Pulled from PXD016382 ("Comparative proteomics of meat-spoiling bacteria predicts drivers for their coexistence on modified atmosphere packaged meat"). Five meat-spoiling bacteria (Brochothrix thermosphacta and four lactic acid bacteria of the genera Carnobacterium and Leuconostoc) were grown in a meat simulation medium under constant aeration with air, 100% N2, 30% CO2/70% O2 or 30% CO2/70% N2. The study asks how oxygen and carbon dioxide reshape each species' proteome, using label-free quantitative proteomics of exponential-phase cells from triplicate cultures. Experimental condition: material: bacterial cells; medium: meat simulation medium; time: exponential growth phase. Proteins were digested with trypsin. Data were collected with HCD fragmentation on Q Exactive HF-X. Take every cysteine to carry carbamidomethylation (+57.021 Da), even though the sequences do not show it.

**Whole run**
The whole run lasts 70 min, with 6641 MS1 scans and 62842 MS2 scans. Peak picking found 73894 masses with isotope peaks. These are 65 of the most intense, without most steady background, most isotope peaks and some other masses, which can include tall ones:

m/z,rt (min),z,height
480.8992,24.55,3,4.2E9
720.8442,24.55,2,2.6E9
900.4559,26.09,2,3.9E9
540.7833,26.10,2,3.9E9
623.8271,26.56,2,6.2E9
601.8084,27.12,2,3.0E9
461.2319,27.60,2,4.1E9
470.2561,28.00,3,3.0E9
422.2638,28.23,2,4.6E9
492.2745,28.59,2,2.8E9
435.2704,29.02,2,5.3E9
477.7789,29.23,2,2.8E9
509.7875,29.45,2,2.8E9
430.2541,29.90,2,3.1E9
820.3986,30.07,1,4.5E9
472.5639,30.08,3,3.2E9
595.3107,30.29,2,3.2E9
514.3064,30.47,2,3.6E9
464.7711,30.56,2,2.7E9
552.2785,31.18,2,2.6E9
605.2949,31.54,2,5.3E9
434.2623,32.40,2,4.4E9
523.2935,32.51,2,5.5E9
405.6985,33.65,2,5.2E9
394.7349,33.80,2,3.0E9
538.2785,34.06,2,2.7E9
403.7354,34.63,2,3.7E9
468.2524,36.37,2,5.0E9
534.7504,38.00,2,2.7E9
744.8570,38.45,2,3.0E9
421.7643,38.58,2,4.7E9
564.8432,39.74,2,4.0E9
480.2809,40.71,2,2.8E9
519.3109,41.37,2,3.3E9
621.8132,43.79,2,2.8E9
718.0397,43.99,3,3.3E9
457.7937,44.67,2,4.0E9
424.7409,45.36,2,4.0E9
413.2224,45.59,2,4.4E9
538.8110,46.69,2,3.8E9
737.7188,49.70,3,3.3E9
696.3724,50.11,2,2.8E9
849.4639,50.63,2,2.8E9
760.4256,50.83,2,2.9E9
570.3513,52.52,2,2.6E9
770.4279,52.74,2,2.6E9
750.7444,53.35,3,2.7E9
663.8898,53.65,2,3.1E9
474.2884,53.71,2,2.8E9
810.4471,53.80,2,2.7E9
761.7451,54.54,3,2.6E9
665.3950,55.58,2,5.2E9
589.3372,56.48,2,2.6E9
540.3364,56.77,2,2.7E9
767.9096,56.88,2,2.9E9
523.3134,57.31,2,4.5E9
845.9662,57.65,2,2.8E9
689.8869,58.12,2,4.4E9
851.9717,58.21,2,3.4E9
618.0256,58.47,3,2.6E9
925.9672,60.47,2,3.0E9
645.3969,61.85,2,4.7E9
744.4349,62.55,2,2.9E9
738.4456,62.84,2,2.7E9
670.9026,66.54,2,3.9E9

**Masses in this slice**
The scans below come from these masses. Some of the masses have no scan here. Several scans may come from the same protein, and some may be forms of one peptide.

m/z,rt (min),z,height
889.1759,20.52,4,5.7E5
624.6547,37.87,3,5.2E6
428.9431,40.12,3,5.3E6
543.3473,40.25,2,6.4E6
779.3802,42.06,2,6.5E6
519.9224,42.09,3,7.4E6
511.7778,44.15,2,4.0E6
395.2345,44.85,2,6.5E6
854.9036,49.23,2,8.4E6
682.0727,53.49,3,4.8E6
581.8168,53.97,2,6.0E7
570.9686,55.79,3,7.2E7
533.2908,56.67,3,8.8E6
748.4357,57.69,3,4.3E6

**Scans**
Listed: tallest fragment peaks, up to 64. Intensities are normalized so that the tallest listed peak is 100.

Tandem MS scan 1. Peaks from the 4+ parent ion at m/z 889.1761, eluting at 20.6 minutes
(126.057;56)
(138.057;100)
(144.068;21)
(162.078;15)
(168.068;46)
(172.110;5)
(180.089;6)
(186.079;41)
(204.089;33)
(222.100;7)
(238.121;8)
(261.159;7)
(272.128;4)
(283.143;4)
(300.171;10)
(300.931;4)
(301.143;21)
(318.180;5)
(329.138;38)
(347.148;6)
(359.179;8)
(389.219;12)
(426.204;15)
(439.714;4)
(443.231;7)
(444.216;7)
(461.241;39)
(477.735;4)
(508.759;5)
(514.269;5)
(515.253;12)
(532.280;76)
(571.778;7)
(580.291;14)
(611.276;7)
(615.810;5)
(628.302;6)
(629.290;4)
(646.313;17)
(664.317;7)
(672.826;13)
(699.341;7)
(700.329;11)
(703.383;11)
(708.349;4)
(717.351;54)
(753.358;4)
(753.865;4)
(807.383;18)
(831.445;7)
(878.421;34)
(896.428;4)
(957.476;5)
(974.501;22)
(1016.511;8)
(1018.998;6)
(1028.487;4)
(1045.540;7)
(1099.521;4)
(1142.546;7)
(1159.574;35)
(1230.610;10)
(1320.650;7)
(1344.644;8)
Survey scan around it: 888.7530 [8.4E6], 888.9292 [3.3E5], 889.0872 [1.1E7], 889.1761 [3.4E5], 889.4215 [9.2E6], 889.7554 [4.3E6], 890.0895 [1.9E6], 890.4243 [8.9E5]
Best hit: unknown

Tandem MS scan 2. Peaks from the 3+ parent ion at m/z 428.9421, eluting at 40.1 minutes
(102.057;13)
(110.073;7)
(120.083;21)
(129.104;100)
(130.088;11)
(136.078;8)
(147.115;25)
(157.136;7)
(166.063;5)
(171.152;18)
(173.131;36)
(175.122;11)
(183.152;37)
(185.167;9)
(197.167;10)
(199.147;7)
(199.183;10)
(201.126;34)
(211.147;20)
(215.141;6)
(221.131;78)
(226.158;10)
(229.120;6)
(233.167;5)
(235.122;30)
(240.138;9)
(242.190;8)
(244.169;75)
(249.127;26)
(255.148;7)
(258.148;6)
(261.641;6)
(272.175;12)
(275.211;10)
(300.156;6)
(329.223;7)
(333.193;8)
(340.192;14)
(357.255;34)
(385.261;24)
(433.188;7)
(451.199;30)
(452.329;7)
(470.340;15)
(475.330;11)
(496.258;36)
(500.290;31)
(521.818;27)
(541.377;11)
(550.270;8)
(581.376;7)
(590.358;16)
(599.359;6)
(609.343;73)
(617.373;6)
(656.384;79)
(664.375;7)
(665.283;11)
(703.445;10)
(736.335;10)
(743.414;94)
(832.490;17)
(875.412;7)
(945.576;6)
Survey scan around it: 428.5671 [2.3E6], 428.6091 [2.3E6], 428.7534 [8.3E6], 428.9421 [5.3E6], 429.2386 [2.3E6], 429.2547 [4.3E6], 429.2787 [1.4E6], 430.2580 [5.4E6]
Best hit: KIPIELDSIKK isolated at M+1
Chance of being right: 0.90
Protein: YqgU-like 6-bladed beta-propeller domain-containing protein (RAK27_06250, A0AAW9JRM1)
Annotation:
ion	m/z
y1	147.12
y2	275.21
y4	475.33
y5	590.36
y6	703.45
y7	832.49
y8	945.58
y9++	521.82
b2	242.19
b4	452.33
b5	581.38
y1-H2O	129.10
y1-NH3	130.09
imm(E)	102.06

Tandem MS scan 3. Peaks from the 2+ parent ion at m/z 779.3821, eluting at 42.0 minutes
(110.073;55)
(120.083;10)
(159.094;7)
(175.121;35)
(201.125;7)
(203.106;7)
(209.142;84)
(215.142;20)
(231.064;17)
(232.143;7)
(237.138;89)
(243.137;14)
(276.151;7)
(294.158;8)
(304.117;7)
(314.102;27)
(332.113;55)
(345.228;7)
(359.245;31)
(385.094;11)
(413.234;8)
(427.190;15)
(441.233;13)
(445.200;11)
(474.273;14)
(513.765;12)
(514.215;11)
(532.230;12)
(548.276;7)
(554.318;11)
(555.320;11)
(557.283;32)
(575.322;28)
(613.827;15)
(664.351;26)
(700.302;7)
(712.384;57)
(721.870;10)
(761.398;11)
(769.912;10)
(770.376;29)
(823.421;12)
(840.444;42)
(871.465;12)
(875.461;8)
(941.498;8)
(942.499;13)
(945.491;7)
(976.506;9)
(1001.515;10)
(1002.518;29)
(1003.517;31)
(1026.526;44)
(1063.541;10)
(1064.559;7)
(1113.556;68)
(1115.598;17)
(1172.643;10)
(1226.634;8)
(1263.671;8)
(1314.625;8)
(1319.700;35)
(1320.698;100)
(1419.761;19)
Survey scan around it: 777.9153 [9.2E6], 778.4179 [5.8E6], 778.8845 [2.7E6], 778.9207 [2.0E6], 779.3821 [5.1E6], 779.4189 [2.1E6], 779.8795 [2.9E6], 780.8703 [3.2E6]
Best hit: DDTLSWQHTDAIR
Chance of being right: 0.99
Protein: Uncharacterized protein (RAK27_00015, A0AAW9JNI2)
Annotation:
ion	m/z
y1	175.12
y3	359.25
y4	474.27
y5	575.32
y6	712.38
y7	840.44
y8	1026.53
y8++	513.77
y9	1113.56
y9++	557.28
y10	1226.63
y10++	613.83
y11++	664.35
y12++	721.87
b2	231.06
b3	332.11
b4	445.20
b5	532.23
y7-NH3	823.42
y9-H2O++	548.28
b3-H2O	314.10
b4-H2O	427.19
b6-H2O	700.30
a3	304.12
precursor-H2O++	770.38
int(LS)	201.13
int(TL)	215.14
imm(H)	110.07
imm(W)	159.09
Apparently also in the isolation window: HVGFIGGQEGEVIGR, charge 2, m/z 777.92; its peaks: y2 232.14, b2 237.14, b3 294.16, y3 345.23, b4 441.23, b5 554.32, y10 1001.52

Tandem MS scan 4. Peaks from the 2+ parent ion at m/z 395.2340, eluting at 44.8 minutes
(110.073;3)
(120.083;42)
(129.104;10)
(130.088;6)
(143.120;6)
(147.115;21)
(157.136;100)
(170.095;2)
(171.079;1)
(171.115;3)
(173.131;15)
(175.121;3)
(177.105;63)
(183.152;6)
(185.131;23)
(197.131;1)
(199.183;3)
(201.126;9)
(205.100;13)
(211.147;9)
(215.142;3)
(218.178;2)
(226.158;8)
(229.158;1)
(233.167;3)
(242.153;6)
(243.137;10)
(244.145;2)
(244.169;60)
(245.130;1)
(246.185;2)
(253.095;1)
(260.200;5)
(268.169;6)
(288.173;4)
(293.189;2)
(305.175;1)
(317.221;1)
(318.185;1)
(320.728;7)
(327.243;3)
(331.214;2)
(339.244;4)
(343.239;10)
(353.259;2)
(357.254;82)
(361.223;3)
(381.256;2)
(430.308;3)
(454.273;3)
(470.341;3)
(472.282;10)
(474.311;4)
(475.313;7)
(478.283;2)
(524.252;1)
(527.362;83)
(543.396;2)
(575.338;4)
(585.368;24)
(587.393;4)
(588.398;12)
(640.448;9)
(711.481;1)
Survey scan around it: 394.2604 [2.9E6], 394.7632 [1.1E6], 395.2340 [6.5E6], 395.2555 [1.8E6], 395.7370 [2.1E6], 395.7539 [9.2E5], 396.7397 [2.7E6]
Best hit: GFLEVPK
Chance of being right: 0.98
Protein: YqgU-like 6-bladed beta-propeller domain-containing protein (RAK27_06250, A0AAW9JRM1)
Annotation:
ion	m/z
y1	147.12
y2	244.17
y3	343.24
y4	472.28
y5	585.37
y5++	293.19
b2	205.10
b3	318.19
y1-H2O	129.10
y1-NH3	130.09
y2-H2O	226.16
y4-H2O	454.27
a2	177.11
imm(F)	120.08

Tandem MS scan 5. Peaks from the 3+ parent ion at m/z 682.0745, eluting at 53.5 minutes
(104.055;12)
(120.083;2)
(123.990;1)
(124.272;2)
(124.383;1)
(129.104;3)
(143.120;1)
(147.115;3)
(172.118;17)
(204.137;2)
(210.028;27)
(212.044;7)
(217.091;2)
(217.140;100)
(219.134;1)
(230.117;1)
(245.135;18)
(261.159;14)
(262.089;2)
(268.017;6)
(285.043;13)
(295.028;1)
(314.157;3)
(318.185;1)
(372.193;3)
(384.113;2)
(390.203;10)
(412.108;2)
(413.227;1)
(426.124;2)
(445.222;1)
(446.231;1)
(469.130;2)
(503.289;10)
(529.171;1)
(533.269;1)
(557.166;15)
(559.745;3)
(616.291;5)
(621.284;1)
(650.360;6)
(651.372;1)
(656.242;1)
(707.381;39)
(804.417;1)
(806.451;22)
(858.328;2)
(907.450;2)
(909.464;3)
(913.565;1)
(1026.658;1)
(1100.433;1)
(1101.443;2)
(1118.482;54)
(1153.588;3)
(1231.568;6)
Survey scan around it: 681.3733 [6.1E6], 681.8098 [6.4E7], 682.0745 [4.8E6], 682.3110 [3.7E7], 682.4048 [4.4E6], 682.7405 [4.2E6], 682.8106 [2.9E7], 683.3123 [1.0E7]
Best hit: ILYKPNALILTSAISPDSK
Chance of being right: 0.30
Protein: YqgU-like 6-bladed beta-propeller domain-containing protein (RAK27_06250, A0AAW9JRM1), if the peptide is right
Annotation:
ion	m/z
y1	147.12
y4	446.23
y8	804.42
b8	913.57

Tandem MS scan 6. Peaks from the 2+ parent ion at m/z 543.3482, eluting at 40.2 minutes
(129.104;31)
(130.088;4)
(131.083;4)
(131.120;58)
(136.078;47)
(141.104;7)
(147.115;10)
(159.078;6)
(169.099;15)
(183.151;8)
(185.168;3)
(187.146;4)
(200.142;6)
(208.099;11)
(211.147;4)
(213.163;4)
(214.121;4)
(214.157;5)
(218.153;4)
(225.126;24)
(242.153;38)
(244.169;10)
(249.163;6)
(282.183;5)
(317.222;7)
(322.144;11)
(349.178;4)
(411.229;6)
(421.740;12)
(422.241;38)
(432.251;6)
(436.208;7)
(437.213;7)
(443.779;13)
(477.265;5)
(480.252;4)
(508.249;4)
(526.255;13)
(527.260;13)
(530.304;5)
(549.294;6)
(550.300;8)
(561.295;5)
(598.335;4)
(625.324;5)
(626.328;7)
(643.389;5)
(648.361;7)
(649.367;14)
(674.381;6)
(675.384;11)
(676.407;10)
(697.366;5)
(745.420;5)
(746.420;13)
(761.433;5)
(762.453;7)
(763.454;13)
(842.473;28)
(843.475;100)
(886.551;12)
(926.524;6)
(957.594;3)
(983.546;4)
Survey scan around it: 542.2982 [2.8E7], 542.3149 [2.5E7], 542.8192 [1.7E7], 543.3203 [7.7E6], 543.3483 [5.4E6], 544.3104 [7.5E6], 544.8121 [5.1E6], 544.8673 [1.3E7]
Best hit: KAPIYGVLPK
Chance of being right: 0.99
Protein: YqgU-like 6-bladed beta-propeller domain-containing protein (RAK27_06250, A0AAW9JRM1)
Annotation:
ion	m/z
y1	147.12
y2	244.17
y6	676.41
y8	886.55
y8++	443.78
y9	957.59
b2	200.14
y1-H2O	129.10
y1-NH3	130.09
imm(Y)	136.08
Apparently also in the isolation window: LQPALEDVAK, charge 2, m/z 542.31; its peaks: y2 218.15, b2 242.15, y3 317.22, y4 432.25, y5 561.30, y6 674.38, y7 745.42, y8 842.47

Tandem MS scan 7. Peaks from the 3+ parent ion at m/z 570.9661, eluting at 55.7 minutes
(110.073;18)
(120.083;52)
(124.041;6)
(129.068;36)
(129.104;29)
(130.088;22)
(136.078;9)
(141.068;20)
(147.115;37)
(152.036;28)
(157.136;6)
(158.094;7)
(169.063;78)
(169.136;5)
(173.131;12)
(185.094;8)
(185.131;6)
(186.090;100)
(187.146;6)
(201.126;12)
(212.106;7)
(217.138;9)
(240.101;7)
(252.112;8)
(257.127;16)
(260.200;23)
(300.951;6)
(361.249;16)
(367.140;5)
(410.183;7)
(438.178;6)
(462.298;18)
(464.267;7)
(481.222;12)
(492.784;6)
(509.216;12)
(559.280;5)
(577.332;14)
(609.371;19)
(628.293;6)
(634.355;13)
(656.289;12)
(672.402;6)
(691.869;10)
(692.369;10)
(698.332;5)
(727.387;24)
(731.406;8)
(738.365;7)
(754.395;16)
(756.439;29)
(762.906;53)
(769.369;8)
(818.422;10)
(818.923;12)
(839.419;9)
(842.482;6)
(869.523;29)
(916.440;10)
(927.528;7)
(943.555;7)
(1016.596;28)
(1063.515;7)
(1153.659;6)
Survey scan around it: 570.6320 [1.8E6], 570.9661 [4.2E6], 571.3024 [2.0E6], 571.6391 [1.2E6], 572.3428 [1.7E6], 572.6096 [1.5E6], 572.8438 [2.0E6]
Best hit: no peptide assigned

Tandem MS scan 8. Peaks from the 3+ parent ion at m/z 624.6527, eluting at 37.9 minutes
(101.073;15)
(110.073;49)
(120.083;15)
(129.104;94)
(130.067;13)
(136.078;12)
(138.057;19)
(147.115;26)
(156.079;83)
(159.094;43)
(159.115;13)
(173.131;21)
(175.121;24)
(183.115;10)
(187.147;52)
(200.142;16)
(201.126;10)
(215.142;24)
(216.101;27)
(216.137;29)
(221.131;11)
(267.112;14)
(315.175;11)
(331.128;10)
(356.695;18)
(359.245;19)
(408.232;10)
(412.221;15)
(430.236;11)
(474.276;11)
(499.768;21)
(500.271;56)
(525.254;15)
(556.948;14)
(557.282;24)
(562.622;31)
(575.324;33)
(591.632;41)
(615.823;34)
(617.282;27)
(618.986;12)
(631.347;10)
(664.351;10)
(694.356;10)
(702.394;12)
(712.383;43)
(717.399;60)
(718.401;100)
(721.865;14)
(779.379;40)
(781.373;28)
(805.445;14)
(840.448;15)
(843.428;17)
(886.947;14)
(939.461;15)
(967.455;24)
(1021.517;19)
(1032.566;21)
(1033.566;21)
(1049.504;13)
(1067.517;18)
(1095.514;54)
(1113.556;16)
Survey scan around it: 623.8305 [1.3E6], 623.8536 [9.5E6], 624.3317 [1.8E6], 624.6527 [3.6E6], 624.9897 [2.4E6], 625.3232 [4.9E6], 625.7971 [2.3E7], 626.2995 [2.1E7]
Against scan 3, this peptide measures about 314.19 Da heavier. Recurring here: that scan's y4, y5, y6, y7, y9, y9++, y11++ and y12++.
Best hit: VSKDDTLSWQHTDAIR
Chance of being right: 0.99
Protein: Uncharacterized protein (RAK27_00015, A0AAW9JNI2)
Annotation:
ion	m/z
y1	175.12
y3	359.25
y4	474.28
y5	575.32
y6	712.38
y6++	356.70
y7	840.45
y9	1113.56
y9++	557.28
y11++	664.35
y12++	721.87
y13++	779.38
y14++	843.43
y14+++	562.62
y15++	886.95
y15+++	591.63
b4	430.24
b4-H2O	412.22
a2	159.12
precursor-NH3+++	618.99
imm(Q)	101.07
imm(H)	110.07
imm(W)	159.09

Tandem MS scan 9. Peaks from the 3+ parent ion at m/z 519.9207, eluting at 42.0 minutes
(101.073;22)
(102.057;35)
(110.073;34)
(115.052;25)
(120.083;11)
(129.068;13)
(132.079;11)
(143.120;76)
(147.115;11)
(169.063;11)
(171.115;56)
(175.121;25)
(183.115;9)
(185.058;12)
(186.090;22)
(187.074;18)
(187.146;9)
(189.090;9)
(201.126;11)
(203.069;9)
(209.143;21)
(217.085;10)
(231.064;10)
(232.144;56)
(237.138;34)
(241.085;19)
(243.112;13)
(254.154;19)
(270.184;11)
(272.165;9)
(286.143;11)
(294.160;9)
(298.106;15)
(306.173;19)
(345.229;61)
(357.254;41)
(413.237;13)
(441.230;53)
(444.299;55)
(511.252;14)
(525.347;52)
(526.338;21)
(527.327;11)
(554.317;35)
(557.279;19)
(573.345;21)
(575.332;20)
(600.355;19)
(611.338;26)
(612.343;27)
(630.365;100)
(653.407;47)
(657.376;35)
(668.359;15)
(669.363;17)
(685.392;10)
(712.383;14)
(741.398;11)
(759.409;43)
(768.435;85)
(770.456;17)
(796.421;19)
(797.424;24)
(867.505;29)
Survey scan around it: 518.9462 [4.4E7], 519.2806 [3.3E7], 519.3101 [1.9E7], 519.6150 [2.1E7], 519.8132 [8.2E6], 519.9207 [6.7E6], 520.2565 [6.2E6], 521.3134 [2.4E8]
The same neutral mass as scan 3, at another charge and at about the same time. The peaks in common include that scan's b2, y1, y6 and y9++.
Best hit: DDTLSWQHTDAIR
Chance of being right: 0.90
Protein: Uncharacterized protein (RAK27_00015, A0AAW9JNI2)
Annotation:
ion	m/z
y1	175.12
y6	712.38
y9++	557.28
b2	231.06
a2	203.07
imm(H)	110.07

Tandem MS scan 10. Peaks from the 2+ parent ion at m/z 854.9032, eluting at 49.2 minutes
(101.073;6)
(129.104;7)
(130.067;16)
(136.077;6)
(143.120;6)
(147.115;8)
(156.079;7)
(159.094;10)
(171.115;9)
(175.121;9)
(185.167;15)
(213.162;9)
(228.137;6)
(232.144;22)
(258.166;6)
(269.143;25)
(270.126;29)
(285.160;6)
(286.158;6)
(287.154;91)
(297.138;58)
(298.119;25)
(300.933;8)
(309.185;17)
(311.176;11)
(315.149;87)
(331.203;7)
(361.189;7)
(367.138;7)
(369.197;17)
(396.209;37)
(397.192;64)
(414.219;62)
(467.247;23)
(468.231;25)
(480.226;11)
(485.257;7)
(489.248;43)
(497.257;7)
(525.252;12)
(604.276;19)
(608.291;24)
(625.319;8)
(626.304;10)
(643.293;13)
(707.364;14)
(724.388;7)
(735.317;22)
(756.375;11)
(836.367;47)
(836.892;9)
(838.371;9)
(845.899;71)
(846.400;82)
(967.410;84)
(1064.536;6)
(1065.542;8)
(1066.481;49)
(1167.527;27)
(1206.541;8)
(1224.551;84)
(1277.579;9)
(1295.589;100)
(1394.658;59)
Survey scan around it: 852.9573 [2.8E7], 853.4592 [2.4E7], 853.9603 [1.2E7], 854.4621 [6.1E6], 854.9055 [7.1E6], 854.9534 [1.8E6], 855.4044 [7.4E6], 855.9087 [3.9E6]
Best hit: QWVAGTVMTMDQEGR
Chance of being right: 0.99
Protein: Uncharacterized protein (RAK27_00015, A0AAW9JNI2)
Annotation:
ion	m/z
y1	175.12
y2	232.14
y3	361.19
y4	489.25
y5	604.28
y6	735.32
y7	836.37
y8	967.41
y9	1066.48
y10	1167.53
y11	1224.55
y12	1295.59
y13	1394.66
b2	315.15
b3	414.22
b4	485.26
y11-H2O	1206.54
y12-H2O	1277.58
b2-H2O	297.14
b2-NH3	298.12
b3-H2O	396.21
b3-NH3	397.19
b4-H2O	467.25
b4-NH3	468.23
b5-NH3	525.25
b6-H2O	625.32
b6-NH3	626.30
b7-H2O	724.39
a1	101.07
a2	287.15
precursor-H2O++	845.90
int(VA-CO)	143.12
int(VA)	171.12
int(VAG)	228.14
int(WV)	286.16
imm(W)	159.09
precursor-H2O++ isotope	846.40

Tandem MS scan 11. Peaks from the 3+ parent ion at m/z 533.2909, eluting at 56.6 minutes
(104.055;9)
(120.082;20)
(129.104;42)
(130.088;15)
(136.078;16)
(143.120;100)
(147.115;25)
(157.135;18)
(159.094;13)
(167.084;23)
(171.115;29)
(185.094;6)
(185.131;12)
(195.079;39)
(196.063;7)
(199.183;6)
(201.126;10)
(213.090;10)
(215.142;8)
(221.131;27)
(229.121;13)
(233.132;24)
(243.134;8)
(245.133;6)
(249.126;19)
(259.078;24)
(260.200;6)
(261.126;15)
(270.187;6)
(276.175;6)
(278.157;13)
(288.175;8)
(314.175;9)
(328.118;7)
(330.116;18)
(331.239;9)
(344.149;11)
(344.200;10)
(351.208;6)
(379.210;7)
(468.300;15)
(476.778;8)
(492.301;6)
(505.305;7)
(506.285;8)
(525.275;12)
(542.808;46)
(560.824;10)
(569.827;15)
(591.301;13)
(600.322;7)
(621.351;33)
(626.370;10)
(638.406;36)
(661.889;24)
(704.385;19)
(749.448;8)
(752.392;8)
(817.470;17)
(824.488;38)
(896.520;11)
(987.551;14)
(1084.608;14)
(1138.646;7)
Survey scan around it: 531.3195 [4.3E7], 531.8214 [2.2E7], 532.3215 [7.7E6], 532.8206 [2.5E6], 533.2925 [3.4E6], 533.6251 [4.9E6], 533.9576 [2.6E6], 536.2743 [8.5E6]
Best hit: GLLDDPYWGIHALK
Chance of being right: 0.99
Protein: NADH:flavin oxidoreductase/NADH oxidase (RAK27_05740, A0AAW9K340)
Annotation:
ion	m/z
y1	147.12
y2	260.20
y3	331.24
y4	468.30
y6	638.41
y7	824.49
y8	987.55
y9	1084.61
y9++	542.81
y10++	600.32
b2	171.12
y1-H2O	129.10
y1-NH3	130.09
a2	143.12
int(DDP)	328.12
int(LDD)	344.15
imm(Y)	136.08
imm(W)	159.09

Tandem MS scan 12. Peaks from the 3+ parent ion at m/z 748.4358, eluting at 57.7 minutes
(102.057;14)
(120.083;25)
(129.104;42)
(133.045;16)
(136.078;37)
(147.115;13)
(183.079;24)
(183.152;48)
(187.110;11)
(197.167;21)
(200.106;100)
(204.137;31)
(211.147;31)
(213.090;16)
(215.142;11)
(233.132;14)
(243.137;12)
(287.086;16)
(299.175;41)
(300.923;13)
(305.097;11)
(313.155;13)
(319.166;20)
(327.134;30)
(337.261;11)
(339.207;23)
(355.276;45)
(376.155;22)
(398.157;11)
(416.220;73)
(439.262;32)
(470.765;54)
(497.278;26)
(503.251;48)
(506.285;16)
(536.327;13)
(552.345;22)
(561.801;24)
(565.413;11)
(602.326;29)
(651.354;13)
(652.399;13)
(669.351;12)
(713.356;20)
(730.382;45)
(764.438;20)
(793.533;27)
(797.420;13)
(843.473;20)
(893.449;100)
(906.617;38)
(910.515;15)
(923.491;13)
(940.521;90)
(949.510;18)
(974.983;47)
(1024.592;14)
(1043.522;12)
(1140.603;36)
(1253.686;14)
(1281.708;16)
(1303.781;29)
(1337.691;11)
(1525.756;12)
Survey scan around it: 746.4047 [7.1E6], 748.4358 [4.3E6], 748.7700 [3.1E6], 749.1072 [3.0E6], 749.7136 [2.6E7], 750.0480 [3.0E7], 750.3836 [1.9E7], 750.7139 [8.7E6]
Best hit: KIIPILDLPDNAPIQVSPN[Deamidated]GK
Chance of being right: 0.98
Protein: YqgU-like 6-bladed beta-propeller domain-containing protein (RAK27_06250, A0AAW9JRM1)
Annotation:
ion	m/z
y1	147.12
y2	204.14
y3	319.17
y4	416.22
y5	503.25
y6	602.33
y7	730.38
y8	843.47
y9	940.52
y9++	470.77
y10++	506.29
y13	1337.69
y13++	669.35
b3	355.28
b5	565.41
b7	793.53
b8	906.62
b12	1303.78
b12++	652.40
y1-H2O	129.10
y2-NH3	187.11
y7-NH3	713.36
y9-NH3	923.49
y10-H2O++	497.28
b3-H2O	337.26
int(IP-CO)	183.15
int(IP)	211.15
int(PD)	213.09
int(PDN)	327.13
int(PIQ)	339.21
int(PILD)	439.26
int(PILDL)	552.35

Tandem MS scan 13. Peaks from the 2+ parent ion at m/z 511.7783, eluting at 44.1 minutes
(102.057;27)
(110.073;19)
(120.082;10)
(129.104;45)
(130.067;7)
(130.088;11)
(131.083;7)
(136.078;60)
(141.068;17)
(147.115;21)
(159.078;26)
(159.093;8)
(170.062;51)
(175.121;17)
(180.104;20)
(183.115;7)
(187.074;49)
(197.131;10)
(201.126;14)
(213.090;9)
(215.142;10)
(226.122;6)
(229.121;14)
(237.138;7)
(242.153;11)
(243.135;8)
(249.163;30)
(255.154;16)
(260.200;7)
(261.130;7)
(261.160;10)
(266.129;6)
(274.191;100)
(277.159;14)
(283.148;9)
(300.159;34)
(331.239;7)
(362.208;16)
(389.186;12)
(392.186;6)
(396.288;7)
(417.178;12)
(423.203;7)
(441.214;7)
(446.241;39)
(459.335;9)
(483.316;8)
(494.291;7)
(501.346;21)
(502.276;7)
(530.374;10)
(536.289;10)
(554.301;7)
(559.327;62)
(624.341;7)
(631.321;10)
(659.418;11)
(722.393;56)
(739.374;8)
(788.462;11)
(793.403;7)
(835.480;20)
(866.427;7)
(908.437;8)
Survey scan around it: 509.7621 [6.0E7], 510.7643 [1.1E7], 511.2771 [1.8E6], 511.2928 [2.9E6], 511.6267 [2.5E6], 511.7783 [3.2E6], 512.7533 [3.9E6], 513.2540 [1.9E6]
Best hit: GELYLGDVR isolated at M+1
Chance of being right: 0.99
Protein: YqgU-like 6-bladed beta-propeller domain-containing protein (RAK27_06250, A0AAW9JRM1)
Annotation:
ion	m/z
y1	175.12
y2	274.19
y4	446.24
y5	559.33
y6	722.39
y7	835.48
b2	187.07
b3	300.16
a2	159.08
precursor-H2O++	502.28
int(EL-CO)	215.14
int(EL)	243.14
int(LY-CO)	249.16
int(LY)	277.16
imm(E)	102.06
imm(Y)	136.08

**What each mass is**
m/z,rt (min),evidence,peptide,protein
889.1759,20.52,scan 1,unlabelled,-
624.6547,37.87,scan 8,VSKDDTLSWQHTDAIR,Uncharacterized protein (A0AAW9JNI2)
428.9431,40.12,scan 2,KIPIELDSIKK isolated at M+1,YqgU-like 6-bladed beta-propeller domain-containing protein (A0AAW9JRM1)
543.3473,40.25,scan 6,KAPIYGVLPK,YqgU-like 6-bladed beta-propeller domain-containing protein (A0AAW9JRM1)
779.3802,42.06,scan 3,DDTLSWQHTDAIR,Uncharacterized protein (A0AAW9JNI2)
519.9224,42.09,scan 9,DDTLSWQHTDAIR,Uncharacterized protein (A0AAW9JNI2)
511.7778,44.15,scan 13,GELYLGDVR isolated at M+1,YqgU-like 6-bladed beta-propeller domain-containing protein (A0AAW9JRM1)
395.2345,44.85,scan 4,GFLEVPK,YqgU-like 6-bladed beta-propeller domain-containing protein (A0AAW9JRM1)
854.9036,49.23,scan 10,QWVAGTVMTMDQEGR,Uncharacterized protein (A0AAW9JNI2)
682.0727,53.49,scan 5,ILYKPNALILTSAISPDSK (only a guess),"YqgU-like 6-bladed beta-propeller domain-containing protein (A0AAW9JRM1), if the peptide is right"
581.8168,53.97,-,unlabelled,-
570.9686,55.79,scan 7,unlabelled,-
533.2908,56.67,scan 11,GLLDDPYWGIHALK,NADH:flavin oxidoreductase/NADH oxidase (A0AAW9K340)
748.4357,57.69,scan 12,KIIPILDLPDNAPIQVSPN[Deamidated]GK,YqgU-like 6-bladed beta-propeller domain-containing protein (A0AAW9JRM1)

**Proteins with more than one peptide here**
- Scans 2, 4, 6, 12 and 13: 5 peptides of YqgU-like 6-bladed beta-propeller domain-containing protein (RAK27_06250, A0AAW9JRM1). These scans cover residues 45-55, 209-217, 264-270, 288-297 and 320-340 of its 372 residues. Scan 5 may belong here too.
- Scans 3, 8, 9 and 10: 3 peptides of Uncharacterized protein (RAK27_00015, A0AAW9JNI2). These scans cover residues 5-19 and 101-116 of its 130 residues.